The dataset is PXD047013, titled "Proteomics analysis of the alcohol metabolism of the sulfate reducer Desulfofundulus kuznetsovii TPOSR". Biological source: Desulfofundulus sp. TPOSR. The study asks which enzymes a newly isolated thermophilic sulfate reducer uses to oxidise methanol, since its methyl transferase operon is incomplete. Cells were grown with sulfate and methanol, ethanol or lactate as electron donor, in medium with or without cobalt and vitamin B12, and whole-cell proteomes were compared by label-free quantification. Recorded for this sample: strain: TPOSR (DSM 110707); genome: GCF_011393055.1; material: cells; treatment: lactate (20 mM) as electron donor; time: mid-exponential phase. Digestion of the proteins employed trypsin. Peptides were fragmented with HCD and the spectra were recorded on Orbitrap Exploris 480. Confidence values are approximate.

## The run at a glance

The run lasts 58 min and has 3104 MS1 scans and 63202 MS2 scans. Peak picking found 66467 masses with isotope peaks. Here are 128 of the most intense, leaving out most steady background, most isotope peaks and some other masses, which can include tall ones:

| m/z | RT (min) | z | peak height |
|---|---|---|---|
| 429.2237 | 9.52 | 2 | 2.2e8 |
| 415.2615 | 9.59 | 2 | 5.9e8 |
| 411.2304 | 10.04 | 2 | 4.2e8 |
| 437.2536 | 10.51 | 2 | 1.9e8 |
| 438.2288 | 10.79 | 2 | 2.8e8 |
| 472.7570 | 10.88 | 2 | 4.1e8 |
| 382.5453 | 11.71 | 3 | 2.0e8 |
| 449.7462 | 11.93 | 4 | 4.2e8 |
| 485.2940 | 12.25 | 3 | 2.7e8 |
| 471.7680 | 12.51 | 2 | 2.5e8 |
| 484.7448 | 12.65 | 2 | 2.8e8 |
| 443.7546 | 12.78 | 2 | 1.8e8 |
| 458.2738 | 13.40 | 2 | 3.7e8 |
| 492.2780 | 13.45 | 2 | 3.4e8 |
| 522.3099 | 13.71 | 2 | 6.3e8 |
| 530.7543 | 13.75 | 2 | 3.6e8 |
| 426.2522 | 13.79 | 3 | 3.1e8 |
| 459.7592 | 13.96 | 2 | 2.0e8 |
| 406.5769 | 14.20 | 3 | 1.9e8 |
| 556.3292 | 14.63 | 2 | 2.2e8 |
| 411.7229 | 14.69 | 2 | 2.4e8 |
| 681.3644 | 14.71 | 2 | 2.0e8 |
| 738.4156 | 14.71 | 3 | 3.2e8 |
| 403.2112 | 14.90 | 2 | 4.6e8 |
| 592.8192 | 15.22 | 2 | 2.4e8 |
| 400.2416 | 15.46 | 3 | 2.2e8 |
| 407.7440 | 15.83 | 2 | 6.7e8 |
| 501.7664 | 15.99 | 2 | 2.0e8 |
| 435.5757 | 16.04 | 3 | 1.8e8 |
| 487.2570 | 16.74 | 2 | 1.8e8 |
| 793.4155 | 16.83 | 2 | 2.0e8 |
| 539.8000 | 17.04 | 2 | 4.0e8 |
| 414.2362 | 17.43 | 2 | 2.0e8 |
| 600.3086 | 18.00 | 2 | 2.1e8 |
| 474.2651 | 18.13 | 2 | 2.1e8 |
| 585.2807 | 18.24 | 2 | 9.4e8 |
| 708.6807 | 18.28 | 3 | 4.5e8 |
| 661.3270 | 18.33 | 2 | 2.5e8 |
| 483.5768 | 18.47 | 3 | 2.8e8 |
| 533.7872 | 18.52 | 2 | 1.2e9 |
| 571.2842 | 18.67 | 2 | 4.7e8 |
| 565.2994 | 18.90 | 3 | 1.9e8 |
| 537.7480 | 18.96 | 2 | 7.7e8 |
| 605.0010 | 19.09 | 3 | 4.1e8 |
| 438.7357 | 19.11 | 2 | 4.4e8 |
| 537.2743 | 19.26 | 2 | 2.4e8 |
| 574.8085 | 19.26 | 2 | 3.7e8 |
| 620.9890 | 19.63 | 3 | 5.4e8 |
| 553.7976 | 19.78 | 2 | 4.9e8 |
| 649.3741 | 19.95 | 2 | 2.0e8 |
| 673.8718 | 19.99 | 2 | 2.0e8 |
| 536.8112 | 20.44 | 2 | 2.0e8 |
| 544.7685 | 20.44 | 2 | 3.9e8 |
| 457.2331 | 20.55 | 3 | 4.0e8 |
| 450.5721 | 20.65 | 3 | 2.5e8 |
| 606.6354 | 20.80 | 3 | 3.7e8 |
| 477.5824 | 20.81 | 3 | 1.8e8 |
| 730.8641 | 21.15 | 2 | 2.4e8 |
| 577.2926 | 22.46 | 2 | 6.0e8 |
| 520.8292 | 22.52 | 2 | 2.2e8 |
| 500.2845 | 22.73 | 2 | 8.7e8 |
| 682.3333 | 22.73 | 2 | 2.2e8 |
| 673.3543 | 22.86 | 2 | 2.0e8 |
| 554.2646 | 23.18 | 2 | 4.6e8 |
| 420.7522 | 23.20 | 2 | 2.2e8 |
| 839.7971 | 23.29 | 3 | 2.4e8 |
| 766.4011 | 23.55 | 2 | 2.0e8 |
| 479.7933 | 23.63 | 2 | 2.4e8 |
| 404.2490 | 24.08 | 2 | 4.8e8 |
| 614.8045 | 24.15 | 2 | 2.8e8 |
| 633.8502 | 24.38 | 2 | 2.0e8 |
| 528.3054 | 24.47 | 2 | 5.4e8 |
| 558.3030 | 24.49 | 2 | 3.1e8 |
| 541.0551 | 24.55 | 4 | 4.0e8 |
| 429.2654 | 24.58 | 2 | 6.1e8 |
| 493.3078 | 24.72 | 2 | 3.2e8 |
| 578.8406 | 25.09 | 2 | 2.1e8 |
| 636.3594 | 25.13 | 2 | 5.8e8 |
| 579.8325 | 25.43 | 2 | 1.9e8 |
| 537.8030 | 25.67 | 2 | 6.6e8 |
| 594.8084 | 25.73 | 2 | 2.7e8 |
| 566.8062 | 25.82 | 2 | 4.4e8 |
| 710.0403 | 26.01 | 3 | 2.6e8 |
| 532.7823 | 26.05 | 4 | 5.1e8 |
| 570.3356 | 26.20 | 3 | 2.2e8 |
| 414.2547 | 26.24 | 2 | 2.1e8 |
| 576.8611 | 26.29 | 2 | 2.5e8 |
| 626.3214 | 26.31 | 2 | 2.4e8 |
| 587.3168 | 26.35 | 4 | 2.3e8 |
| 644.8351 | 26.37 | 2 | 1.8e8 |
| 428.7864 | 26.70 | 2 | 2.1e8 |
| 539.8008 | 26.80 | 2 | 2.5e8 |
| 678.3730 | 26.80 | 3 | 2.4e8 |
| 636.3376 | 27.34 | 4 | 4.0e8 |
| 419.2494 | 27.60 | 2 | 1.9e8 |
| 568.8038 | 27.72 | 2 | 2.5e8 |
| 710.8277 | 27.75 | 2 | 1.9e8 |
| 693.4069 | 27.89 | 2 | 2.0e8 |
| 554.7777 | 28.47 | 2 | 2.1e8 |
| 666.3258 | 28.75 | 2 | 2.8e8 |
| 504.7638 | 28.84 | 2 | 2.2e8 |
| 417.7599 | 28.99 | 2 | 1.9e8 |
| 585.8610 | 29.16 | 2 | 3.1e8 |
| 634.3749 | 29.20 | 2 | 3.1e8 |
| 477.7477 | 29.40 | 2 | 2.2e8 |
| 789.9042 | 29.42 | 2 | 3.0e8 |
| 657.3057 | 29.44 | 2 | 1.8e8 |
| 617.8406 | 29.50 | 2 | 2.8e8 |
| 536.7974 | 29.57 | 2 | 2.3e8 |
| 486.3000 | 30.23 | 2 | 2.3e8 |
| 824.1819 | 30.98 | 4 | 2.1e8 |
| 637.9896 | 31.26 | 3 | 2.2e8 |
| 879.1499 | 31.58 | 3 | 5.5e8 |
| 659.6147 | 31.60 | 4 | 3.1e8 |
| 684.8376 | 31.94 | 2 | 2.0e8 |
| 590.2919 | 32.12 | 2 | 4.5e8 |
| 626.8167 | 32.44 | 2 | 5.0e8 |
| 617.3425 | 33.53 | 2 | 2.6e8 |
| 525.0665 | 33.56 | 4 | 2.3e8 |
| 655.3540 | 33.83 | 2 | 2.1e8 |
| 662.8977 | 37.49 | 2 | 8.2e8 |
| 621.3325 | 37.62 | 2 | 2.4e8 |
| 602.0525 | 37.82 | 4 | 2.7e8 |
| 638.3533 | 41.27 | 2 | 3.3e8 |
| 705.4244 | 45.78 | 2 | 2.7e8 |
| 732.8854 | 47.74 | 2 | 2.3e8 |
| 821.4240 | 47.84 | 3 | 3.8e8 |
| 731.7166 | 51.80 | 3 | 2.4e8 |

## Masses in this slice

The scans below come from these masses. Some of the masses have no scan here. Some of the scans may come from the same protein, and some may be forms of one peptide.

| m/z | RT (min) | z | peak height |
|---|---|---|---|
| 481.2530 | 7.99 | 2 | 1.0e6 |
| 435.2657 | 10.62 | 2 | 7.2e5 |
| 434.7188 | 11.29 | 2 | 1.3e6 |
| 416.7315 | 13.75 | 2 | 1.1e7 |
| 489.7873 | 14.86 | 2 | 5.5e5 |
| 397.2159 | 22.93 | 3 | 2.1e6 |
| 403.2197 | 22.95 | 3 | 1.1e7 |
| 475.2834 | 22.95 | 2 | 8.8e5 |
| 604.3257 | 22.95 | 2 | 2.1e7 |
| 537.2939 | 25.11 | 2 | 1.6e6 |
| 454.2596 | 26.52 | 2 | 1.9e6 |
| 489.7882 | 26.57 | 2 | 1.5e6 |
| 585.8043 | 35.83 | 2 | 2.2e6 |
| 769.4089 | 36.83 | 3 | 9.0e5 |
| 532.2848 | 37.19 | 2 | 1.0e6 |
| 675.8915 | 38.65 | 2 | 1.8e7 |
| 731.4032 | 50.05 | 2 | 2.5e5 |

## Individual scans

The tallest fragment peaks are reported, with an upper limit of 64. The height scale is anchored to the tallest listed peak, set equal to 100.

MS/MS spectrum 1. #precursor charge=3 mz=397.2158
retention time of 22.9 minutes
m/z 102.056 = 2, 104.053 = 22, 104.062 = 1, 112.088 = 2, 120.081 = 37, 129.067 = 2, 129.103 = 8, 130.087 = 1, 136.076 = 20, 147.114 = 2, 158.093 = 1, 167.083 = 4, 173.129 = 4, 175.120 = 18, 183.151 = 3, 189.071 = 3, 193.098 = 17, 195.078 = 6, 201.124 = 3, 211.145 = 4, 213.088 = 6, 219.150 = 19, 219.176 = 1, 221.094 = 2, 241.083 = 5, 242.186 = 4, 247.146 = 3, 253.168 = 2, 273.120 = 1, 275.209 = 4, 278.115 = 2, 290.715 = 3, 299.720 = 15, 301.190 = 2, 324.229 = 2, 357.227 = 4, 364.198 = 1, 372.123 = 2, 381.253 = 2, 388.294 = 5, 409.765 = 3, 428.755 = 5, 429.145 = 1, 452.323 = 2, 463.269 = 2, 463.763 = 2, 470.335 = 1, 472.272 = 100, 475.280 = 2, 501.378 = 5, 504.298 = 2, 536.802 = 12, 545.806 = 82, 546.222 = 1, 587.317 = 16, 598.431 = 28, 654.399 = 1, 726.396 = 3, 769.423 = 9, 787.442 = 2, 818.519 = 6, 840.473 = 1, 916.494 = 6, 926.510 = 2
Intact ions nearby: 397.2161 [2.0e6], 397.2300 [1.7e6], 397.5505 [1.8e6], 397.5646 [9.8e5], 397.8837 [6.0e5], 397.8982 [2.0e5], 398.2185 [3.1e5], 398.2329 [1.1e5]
Identified fragments:
- 147.114: y1
- 275.209: y2
- 388.294: y3
- 501.378: y4
- 598.431: y5
- 299.720: y5^2
- 381.253: y6^2
- 818.519: y7
- 409.765: y7^2
- 475.280: y8^2
- 241.083: b2
- 372.123: b3
- 429.145: b4
- 129.103: y1-18
- 130.087: y1-17
- 102.056: a1
- 213.088: a2
- 324.229: int. PLL
- 452.323: int. PLLK
- 104.053: imm. M
- 136.076: imm. Y
Assignment: EE(-h2o)MGYPLLKK
Confidence in the match: low, 45%
Other contenders: E(-h2o)EMGYPLLKK (low, 45%)
Same sequence; the site is what is uncertain.
From: Glycine--tRNA ligase alpha subunit (glyQ, A0A1M6A5V3, Desulfofundulus thermosubterraneus)

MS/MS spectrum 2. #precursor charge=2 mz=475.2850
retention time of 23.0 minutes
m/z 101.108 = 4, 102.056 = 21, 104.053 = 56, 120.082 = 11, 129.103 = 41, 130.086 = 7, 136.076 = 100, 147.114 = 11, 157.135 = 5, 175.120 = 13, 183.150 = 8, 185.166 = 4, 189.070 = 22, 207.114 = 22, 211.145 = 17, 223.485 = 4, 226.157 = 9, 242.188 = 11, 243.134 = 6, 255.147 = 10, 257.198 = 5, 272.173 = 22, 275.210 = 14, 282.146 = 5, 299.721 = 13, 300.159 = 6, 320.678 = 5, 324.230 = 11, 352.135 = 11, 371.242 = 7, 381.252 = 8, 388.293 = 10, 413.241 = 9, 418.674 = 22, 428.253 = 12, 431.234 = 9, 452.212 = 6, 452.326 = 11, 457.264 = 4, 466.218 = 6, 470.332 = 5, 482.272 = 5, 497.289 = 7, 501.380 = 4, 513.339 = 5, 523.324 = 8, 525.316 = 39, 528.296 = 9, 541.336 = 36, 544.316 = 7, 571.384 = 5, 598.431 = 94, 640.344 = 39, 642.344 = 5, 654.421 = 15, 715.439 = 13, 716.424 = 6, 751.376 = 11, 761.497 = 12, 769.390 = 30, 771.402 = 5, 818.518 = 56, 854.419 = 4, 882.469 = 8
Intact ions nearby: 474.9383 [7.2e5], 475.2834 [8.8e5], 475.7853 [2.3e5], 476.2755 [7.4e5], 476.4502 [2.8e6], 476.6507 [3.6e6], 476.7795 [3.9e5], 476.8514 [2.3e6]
Identified fragments:
- 147.114: y1
- 275.210: y2
- 388.293: y3
- 501.380: y4
- 598.431: y5
- 299.721: y5^2
- 761.497: y6
- 381.252: y6^2
- 818.518: y7
- 189.070: b2
- 352.135: b3
- 129.103: y1-18
- 130.086: y1-17
- 257.198: y2-18
- 183.150: int. PL-28
- 211.145: int. PL
- 242.188: int. LK
- 324.230: int. PLL
- 431.234: int. GYPL
- 452.326: int. PLLK
- 101.108: imm. K
- 104.053: imm. M
- 136.076: imm. Y
Assignment: MGYPLLKK
Confidence in the match: very high, 99%
From: Glycine--tRNA ligase alpha subunit (glyQ, A0A1M6A5V3, Desulfofundulus thermosubterraneus)

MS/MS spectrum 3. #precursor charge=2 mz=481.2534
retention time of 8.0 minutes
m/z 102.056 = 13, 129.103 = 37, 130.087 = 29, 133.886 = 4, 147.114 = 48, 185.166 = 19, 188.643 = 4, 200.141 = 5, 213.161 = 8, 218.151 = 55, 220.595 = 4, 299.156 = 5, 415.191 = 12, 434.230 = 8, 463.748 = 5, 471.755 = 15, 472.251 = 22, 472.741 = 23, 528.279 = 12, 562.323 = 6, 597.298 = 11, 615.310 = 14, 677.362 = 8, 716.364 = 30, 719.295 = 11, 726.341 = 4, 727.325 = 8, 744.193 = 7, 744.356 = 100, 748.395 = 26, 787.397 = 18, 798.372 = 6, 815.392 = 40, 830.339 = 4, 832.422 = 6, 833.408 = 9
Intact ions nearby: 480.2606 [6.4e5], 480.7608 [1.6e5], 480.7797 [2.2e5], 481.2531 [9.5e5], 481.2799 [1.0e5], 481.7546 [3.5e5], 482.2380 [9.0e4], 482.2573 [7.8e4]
Identified fragments:
- 147.114: y1
- 218.151: y2
- 434.230: y4
- 528.279: b4
- 615.310: b5
- 744.356: b6
- 815.392: b7
- 129.103: y1-18
- 130.087: y1-17
- 200.141: y2-18
- 597.298: b5-18
- 299.156: b5-18^2
- 726.341: b6-18
- 727.325: b6-17
- 798.372: b7-17
- 716.364: a6
- 787.397: a7
- 472.251: precursor-18^2
- 472.741: precursor-17^2
- 102.056: imm. E
Assignment: IREESEAK
Confidence in the match: moderate, 70%
From: Uncharacterized protein (GFC01_06020, A0A6N7IP75, Desulfofundulus thermobenzoicus), if the peptide is right

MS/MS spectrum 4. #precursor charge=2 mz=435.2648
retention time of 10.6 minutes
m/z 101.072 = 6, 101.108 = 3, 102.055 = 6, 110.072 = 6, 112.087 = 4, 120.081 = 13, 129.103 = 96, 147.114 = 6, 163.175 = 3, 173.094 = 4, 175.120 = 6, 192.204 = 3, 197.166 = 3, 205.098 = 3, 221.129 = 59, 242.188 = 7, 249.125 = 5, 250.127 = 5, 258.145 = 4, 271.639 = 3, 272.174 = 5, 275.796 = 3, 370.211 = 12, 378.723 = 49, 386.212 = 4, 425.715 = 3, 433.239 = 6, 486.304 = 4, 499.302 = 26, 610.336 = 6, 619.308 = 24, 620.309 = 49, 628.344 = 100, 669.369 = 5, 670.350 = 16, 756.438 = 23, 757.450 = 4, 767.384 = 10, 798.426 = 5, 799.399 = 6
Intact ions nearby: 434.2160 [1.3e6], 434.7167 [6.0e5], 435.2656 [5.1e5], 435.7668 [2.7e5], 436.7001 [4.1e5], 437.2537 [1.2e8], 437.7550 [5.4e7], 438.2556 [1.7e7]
Identified fragments:
- 175.120: y1
- 272.174: y2
- 386.212: y3
- 499.302: y4
- 628.344: y5
- 756.438: y6
- 378.723: y6^2
- 242.188: b2
- 610.336: y5-18
- 370.211: y6-17^2
- 101.108: imm. K
- 102.055: imm. E
- 112.087: imm. R-17
Assignment: LKEINPR
Confidence in the match: very high, 99%
From: Formyl-CoA transferase (SAMN02745219_02373, A0A1M6IN51, Desulfofundulus thermosubterraneus)

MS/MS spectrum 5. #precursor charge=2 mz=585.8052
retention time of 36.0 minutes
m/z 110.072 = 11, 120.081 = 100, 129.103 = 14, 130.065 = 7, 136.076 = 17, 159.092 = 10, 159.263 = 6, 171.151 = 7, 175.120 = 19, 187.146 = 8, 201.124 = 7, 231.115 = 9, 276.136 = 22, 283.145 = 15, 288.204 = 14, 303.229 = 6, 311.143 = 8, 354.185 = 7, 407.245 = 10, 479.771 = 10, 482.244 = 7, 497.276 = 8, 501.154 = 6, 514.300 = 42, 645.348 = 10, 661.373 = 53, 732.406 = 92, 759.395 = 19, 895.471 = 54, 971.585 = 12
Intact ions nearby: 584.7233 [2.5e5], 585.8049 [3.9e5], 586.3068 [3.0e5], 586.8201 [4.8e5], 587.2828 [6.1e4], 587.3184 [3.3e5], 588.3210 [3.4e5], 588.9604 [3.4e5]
Identified fragments:
- 175.120: y1
- 288.204: y2
- 514.300: y4
- 661.373: y5
- 732.406: y6
- 895.471: y7
- 276.136: b3
- 497.276: y4-17
- 283.145: int. FY-28
- 311.143: int. FY
- 120.081: imm. F
- 136.076: imm. Y
Assignment: GAFYAFPEIR
Confidence in the match: very high, 99%
From: Aminotransferase (SAMN02745219_02827, A0A1M6KAC3, Desulfofundulus thermosubterraneus)

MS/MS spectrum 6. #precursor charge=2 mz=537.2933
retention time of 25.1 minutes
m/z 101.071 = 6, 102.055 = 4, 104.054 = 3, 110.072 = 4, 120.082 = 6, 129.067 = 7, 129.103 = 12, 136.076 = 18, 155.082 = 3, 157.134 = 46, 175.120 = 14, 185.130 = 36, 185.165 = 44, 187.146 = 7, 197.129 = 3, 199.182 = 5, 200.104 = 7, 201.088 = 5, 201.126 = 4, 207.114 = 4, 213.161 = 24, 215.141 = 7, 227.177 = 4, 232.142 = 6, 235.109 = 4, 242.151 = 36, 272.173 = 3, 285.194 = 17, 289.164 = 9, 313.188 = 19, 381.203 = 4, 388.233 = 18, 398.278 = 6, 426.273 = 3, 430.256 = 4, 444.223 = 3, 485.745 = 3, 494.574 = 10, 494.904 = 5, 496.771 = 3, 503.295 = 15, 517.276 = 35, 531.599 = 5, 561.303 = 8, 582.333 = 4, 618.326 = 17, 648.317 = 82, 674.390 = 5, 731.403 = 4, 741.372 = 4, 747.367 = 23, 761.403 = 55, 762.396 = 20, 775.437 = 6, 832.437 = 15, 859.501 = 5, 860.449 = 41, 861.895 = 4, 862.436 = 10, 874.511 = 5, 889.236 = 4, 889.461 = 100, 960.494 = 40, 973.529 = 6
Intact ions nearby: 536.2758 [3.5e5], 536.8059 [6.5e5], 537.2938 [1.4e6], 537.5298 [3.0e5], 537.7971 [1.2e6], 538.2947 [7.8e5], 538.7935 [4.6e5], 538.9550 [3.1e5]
Identified fragments:
- 175.120: y1
- 232.142: y2
- 289.164: y3
- 388.233: y4
- 517.276: y5
- 648.317: y6
- 761.403: y7
- 381.203: y7^2
- 832.437: y8
- 889.461: y9
- 960.494: y10
- 185.130: b2
- 242.151: b3
- 313.188: b4
- 426.273: b5
- 157.134: a2
- 285.194: a4
- 398.278: a5
- 101.071: int. AG-28
- 129.067: int. AG
- 200.104: int. AGA
- 102.055: imm. E
- 104.054: imm. M
Assignment: LAGALMEVGGR
Confidence in the match: very high, 99%
From: Polysaccharide pyruvyl transferase CsaB (SAMN02745219_02175, A0A1M6I1L0, Desulfofundulus thermosubterraneus)

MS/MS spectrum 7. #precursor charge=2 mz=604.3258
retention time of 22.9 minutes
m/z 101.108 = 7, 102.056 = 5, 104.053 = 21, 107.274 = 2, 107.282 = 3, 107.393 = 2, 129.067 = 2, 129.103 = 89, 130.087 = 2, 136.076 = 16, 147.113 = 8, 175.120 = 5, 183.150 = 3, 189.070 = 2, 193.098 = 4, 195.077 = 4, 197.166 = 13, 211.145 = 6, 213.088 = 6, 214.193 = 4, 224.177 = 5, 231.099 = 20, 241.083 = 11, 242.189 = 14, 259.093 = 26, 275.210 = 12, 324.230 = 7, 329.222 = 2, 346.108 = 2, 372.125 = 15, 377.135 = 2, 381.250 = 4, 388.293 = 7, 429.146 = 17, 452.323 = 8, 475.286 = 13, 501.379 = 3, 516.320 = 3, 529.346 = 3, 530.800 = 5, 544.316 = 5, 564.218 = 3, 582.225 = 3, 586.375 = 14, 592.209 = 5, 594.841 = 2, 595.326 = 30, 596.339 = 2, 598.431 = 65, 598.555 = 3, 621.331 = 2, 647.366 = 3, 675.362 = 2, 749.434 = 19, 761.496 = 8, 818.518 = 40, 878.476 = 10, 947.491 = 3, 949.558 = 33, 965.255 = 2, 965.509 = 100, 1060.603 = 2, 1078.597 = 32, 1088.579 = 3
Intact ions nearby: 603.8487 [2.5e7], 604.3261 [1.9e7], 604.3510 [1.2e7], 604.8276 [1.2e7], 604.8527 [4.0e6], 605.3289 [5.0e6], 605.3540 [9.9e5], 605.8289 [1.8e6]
Against scan 2, this peptide measures about 258.08 Da heavier. The two peak together, so the shorter may have broken off the longer in the ion source. Recurring here: scan 2's y1, y2, y3, y4, y5, y6, y6^2 and y7.
Identified fragments:
- 147.113: y1
- 275.210: y2
- 388.293: y3
- 501.379: y4
- 598.431: y5
- 761.496: y6
- 381.250: y6^2
- 818.518: y7
- 949.558: y8
- 475.286: y8^2
- 1078.597: y9
- 259.093: b2
- 129.103: y1-18
- 130.087: y1-17
- 530.800: y9-18^2
- 241.083: b2-18
- 372.125: b3-18
- 429.146: b4-18
- 592.209: b5-18
- 102.056: a1
- 231.099: a2
- 595.326: precursor-18^2
- 183.150: int. PL-28
- 189.070: int. MG
- 211.145: int. PL
- 324.230: int. PLL
- 452.323: int. PLLK
- 101.108: imm. K
- 104.053: imm. M
- 136.076: imm. Y
Assignment: EEMGYPLLKK
Confidence in the match: very high, 99%
From: Glycine--tRNA ligase alpha subunit (glyQ, A0A1M6A5V3, Desulfofundulus thermosubterraneus)
Probably mixed in: KISEYGLQLR/2 at m/z 603.85, with y1 175.120, b2 242.189, b3 329.222, y4 529.346, b5 621.331, y6 749.434, y7 878.476, y8 965.509

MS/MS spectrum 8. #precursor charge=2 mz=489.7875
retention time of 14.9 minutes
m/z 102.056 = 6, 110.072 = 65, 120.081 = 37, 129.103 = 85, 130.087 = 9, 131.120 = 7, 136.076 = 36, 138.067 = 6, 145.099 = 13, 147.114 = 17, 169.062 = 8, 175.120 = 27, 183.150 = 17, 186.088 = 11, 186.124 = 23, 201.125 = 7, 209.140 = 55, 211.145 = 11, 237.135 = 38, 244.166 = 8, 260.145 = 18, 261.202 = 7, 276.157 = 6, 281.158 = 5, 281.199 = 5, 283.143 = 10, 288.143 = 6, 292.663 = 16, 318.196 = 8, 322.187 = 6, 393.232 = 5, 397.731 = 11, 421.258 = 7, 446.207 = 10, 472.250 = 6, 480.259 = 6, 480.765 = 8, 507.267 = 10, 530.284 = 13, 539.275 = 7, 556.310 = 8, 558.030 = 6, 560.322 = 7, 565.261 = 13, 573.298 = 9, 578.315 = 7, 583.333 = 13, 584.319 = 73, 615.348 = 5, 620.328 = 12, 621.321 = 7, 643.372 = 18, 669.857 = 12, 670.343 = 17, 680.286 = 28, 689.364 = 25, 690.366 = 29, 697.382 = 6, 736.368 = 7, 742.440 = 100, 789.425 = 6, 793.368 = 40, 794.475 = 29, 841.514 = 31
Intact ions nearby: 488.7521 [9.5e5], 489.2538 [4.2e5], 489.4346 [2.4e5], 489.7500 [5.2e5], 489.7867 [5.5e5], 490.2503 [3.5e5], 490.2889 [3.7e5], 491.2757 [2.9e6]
Identified fragments:
- 175.120: y1
- 322.187: y2
- 393.232: y3
- 530.284: y4
- 643.372: y5
- 742.440: y6
- 841.514: y7
- 421.258: y7^2
- 237.135: b2
- 318.196: b3-18
- 209.140: a2
- 110.072: imm. H
- 120.081: imm. F
Assignment: HVVLHAFR
Confidence in the match: very high, 99%
From: Aminotransferase (SAMN02745219_02827, A0A1M6KAC3, Desulfofundulus thermosubterraneus)

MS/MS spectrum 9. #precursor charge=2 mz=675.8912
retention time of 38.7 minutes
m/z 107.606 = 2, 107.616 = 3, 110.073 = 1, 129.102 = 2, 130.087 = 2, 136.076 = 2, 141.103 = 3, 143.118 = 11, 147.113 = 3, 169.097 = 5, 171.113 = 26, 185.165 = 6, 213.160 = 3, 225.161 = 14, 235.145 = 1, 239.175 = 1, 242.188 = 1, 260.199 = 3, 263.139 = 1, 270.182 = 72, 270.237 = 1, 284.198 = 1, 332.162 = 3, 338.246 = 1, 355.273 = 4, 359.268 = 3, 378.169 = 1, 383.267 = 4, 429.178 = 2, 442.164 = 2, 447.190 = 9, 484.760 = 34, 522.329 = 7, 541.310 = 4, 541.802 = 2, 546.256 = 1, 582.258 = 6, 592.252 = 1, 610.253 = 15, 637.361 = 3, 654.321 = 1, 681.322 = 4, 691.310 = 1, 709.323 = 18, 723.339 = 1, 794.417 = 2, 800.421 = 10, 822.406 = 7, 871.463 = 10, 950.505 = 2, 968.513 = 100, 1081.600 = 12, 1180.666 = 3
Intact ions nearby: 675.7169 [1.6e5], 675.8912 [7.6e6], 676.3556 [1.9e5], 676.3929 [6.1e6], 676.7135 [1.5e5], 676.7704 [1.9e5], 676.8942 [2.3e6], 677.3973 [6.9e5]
Identified fragments:
- 147.113: y1
- 260.199: y2
- 359.268: y3
- 522.329: y4
- 637.361: y5
- 800.421: y6
- 871.463: y7
- 968.513: y8
- 484.760: y8^2
- 1081.600: y9
- 1180.666: y10
- 171.113: b2
- 270.182: b3
- 383.267: b4
- 129.102: y1-18
- 130.087: y1-17
- 950.505: y8-18
- 143.118: a2
- 242.188: a3
- 355.273: a4
- 141.103: int. PA-28
- 169.097: int. PA
- 185.165: int. LV-28
- 213.160: int. LV
- 235.145: int. YV-28
- 263.139: int. YV
- 332.162: int. PAY
- 378.169: int. DYV
- 442.164: int. YDY
- 447.190: int. PAYD
- 610.253: int. PAYDY
- 709.323: int. PAYDYV
- 136.076: imm. Y
Assignment: GLVLPAYDYVLK
Confidence in the match: very high, 99%
From: Glycine--tRNA ligase alpha subunit (glyQ, A0A1M6A5V3, Desulfofundulus thermosubterraneus)

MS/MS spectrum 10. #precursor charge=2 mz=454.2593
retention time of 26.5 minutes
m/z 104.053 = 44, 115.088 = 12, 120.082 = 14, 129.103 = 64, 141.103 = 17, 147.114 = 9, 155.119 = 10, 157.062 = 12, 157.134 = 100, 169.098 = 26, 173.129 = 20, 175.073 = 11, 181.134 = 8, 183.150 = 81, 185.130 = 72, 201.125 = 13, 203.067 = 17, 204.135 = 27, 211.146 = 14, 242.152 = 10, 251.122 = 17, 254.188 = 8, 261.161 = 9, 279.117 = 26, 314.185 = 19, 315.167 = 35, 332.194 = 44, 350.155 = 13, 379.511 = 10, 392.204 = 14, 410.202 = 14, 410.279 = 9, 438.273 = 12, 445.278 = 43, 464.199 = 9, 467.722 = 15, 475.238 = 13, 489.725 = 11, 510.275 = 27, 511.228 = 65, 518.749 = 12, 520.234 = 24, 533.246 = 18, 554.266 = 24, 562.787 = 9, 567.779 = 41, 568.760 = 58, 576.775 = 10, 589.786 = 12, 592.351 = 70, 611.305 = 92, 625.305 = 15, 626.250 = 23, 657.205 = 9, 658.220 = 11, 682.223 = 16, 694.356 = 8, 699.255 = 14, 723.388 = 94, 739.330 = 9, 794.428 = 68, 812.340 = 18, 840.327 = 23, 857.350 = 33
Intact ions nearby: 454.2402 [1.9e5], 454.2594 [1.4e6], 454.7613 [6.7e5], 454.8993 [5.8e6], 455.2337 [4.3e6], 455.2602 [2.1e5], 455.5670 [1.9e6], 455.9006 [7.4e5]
Identified fragments:
- 147.114: y1
- 204.135: y2
- 332.194: y3
- 445.278: y4
- 592.351: y5
- 723.388: y6
- 794.428: y7
- 185.130: b2
- 129.103: y1-18
- 314.185: y3-18
- 315.167: y3-17
- 157.134: a2
- 350.155: int. AMF
- 392.204: int. MFI
- 104.053: imm. M
- 120.082: imm. F
Assignment: LAMFIQGK
Confidence in the match: very high, 99%
From: Glycine--tRNA ligase alpha subunit (glyQ, A0A1M6A5V3, Desulfofundulus thermosubterraneus)

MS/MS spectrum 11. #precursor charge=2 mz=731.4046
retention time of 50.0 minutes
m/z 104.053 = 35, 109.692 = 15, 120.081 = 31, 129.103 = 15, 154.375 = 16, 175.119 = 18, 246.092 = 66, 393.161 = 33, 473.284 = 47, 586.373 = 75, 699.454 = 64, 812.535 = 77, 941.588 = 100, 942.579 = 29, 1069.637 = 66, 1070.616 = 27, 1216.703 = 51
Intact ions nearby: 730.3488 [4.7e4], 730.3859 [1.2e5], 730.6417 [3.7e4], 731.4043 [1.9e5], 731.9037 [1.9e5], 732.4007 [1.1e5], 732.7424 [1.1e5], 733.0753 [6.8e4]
Identified fragments: none
Assignment: none found

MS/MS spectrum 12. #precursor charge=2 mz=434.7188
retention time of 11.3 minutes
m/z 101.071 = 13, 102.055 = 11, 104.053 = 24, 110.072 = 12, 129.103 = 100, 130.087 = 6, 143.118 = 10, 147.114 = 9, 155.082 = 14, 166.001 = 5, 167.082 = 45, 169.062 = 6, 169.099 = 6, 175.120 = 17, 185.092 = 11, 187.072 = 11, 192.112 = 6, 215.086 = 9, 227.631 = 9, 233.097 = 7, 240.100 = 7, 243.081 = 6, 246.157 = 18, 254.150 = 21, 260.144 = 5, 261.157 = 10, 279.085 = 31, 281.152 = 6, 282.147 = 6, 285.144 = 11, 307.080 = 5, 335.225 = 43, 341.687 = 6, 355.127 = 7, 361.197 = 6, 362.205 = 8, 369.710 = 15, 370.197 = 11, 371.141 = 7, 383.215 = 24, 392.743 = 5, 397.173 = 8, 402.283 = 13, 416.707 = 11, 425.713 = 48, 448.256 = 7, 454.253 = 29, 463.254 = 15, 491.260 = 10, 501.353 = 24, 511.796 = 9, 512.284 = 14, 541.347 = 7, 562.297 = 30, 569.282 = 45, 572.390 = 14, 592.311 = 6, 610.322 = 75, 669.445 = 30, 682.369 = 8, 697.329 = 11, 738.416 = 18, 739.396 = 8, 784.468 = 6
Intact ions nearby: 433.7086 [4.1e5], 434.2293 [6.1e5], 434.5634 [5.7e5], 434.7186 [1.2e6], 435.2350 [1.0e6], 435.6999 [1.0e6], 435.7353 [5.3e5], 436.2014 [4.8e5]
Identified fragments: none
Assignment: none found

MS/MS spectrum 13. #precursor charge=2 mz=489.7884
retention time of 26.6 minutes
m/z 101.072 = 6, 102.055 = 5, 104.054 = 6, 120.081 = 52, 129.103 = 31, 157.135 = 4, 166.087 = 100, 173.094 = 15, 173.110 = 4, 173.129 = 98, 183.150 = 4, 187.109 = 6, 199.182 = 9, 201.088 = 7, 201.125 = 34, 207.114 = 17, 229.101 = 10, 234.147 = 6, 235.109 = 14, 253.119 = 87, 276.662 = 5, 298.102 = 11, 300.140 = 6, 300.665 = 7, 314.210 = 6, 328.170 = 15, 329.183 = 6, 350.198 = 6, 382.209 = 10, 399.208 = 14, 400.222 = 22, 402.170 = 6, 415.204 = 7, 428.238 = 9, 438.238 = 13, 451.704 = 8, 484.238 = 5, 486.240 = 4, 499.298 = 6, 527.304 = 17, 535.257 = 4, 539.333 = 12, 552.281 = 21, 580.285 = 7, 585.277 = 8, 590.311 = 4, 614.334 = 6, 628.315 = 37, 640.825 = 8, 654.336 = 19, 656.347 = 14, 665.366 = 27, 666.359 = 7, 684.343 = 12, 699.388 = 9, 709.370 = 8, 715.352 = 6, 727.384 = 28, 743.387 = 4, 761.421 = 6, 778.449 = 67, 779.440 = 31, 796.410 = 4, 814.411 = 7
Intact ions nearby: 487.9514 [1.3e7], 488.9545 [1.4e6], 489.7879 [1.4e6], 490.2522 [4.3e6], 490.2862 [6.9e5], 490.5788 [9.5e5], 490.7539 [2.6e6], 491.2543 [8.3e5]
Identified fragments:
- 234.147: y2
- 438.238: y4
- 552.281: y5
- 665.366: y6
- 778.449: y7
- 201.125: b2
- 314.210: b3
- 129.103: y1-18
- 535.257: y5-17
- 761.421: y7-17
- 173.129: a2
- 120.081: imm. F
Assignment: TVLLNGFSK
Confidence in the match: very high, 99%
From: Aminotransferase (SAMN02745219_02827, A0A1M6KAC3, Desulfofundulus thermosubterraneus)

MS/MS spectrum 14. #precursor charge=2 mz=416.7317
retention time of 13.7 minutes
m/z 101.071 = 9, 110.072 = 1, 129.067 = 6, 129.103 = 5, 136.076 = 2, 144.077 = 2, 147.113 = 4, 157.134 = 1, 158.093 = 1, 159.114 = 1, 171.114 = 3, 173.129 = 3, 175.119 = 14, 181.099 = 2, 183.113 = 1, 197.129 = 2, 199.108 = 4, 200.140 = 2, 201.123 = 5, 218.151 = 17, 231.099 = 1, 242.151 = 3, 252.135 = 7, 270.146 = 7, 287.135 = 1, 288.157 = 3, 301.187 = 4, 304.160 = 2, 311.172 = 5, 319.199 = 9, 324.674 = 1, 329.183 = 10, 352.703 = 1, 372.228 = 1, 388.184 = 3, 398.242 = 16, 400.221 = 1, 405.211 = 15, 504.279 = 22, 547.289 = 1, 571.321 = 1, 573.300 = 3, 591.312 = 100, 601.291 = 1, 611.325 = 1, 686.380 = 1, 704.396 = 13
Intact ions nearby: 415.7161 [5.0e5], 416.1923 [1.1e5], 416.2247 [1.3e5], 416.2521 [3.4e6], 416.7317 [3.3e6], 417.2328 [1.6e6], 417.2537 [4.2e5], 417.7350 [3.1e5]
Identified fragments:
- 175.119: y1
- 304.160: y2
- 405.211: y3
- 504.279: y4
- 591.312: y5
- 704.396: y6
- 352.703: y6^2
- 129.067: b2
- 242.151: b3
- 329.183: b4
- 158.093: y1-17
- 287.135: y2-17
- 388.184: y3-17
- 573.300: y5-18
- 686.380: y6-18
- 311.172: b4-18
- 101.071: a2
- 301.187: a4
- 173.129: int. IS-28
- 183.113: int. IS-18
- 201.123: int. IS
- 231.099: int. TE
- 270.146: int. SVT-18
- 288.157: int. SVT
Assignment: GAISVTER
Confidence in the match: very high, 99%
From: Glycine--tRNA ligase alpha subunit (glyQ, A0A1M6A5V3, Desulfofundulus thermosubterraneus)

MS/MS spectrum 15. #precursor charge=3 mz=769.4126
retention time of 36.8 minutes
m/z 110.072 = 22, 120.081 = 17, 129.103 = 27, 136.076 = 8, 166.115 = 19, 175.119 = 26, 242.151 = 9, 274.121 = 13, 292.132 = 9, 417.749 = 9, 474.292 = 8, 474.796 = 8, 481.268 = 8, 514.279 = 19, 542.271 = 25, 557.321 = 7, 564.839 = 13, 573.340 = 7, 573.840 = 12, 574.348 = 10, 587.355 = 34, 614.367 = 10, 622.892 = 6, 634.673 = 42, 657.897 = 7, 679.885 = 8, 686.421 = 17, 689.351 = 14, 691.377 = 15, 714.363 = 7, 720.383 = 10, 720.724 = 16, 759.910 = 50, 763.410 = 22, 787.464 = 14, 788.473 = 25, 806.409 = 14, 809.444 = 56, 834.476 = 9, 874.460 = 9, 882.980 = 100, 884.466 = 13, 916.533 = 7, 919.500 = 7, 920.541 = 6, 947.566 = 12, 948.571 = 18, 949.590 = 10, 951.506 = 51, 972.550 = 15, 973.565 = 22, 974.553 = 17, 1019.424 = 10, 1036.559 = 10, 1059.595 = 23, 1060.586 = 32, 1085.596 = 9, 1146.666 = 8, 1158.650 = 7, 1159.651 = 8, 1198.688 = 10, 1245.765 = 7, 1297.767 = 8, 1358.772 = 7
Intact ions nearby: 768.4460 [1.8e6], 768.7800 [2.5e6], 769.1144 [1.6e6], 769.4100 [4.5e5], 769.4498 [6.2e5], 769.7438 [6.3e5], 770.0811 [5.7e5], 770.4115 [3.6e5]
Identified fragments:
- 175.119: y1
- 166.115: y2^2
- 557.321: y4
- 481.268: y8^2
- 1060.586: y9
- 759.910: y14^2
- 809.444: y15^2
- 882.980: y16^2
- 951.506: y17^2
- 1036.559: y19^2
- 691.377: y19^3
- 292.132: b3
- 542.271: b5
- 689.351: b6
- 874.460: y16-17^2
- 274.121: b3-18
- 514.279: b10-18^2
- 763.410: precursor-18^3
- 110.072: imm. H
- 120.081: imm. F
Assignment: FSGLHFVSGLSNVSFGLPERR
Confidence in the match: very high, 99%
From: 5-methyltetrahydrofolate--homocysteine methyltransferase (SAMN02745219_03408, A0A1M6MDR5, Desulfofundulus thermosubterraneus)

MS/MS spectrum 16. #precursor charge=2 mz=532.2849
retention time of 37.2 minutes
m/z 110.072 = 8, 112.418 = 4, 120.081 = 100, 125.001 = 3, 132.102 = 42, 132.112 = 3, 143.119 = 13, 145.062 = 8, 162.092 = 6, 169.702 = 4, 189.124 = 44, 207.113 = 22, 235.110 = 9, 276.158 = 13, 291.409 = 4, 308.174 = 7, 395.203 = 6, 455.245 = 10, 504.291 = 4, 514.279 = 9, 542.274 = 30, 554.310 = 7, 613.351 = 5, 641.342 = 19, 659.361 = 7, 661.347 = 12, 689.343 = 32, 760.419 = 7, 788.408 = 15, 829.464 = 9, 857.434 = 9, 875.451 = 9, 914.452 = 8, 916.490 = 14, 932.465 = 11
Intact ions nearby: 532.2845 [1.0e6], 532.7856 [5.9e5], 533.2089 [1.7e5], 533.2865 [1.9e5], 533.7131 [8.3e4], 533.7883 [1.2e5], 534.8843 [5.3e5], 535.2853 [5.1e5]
Identified fragments:
- 132.102: y1
- 189.124: y2
- 276.158: y3
- 659.361: y6
- 829.464: y8
- 916.490: y9
- 235.110: b2
- 542.274: b5
- 689.343: b6
- 788.408: b7
- 875.451: b8
- 932.465: b9
- 504.291: y5-18
- 641.342: y6-18
- 857.434: b8-18
- 914.452: b9-18
- 207.113: a2
- 514.279: a5
- 661.347: a6
- 760.419: a7
- 145.062: int. SG
- 308.174: int. GLH
- 395.203: int. SGLH
- 455.245: int. GLHF
- 110.072: imm. H
- 120.081: imm. F
Assignment: FSGLHFVSGL
Confidence in the match: very high, 99%
From: 5-methyltetrahydrofolate--homocysteine methyltransferase (SAMN02745219_03408, A0A1M6MDR5, Desulfofundulus thermosubterraneus)

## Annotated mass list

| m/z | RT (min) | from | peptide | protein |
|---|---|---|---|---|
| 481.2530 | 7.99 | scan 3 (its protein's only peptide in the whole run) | IREESEAK (uncertain) | Uncharacterized protein (A0A6N7IP75), if the peptide is right (rests on one peptide) |
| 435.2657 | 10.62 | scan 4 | LKEINPR | Formyl-CoA transferase (A0A1M6IN51) |
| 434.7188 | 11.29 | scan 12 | no label | - |
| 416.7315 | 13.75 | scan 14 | GAISVTER | glyQ |
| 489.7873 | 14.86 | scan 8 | HVVLHAFR | Aminotransferase (A0A1M6KAC3) |
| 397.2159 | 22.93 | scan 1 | EE(-h2o)MGYPLLKK (site uncertain) | glyQ |
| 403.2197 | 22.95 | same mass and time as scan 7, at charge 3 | EEMGYPLLKK | glyQ |
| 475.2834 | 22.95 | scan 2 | MGYPLLKK | glyQ |
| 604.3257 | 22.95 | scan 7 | EEMGYPLLKK | glyQ |
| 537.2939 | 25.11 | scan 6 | LAGALMEVGGR | Polysaccharide pyruvyl transferase CsaB (A0A1M6I1L0) |
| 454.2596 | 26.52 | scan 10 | LAMFIQGK | glyQ |
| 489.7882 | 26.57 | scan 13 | TVLLNGFSK | Aminotransferase (A0A1M6KAC3) |
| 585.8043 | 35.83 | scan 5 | GAFYAFPEIR | Aminotransferase (A0A1M6KAC3) |
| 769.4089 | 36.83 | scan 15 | FSGLHFVSGLSNVSFGLPERR | 5-methyltetrahydrofolate--homocysteine methyltransferase (A0A1M6MDR5) |
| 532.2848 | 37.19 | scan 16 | FSGLHFVSGL | 5-methyltetrahydrofolate--homocysteine methyltransferase (A0A1M6MDR5) |
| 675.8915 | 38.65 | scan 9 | GLVLPAYDYVLK | glyQ |
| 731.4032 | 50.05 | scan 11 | no label | - |

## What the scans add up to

- Scans 1, 2, 7, 9, 10 and 14: 5 peptides of Glycine--tRNA ligase alpha subunit (glyQ, A0A1M6A5V3, Desulfofundulus thermosubterraneus). These scans cover residues 164-171, 227-238, 250-257 and 280-289 of its 289 residues.
- Scans 5, 8 and 13: 3 peptides of Aminotransferase (SAMN02745219_02827, A0A1M6KAC3, Desulfofundulus thermosubterraneus). These scans cover residues 230-238, 302-309 and 320-329 of its 418 residues.
- Scans 15 and 16: 2 peptides of 5-methyltetrahydrofolate--homocysteine methyltransferase (SAMN02745219_03408, A0A1M6MDR5, Desulfofundulus thermosubterraneus). These scans cover residues 188-208 of its 266 residues.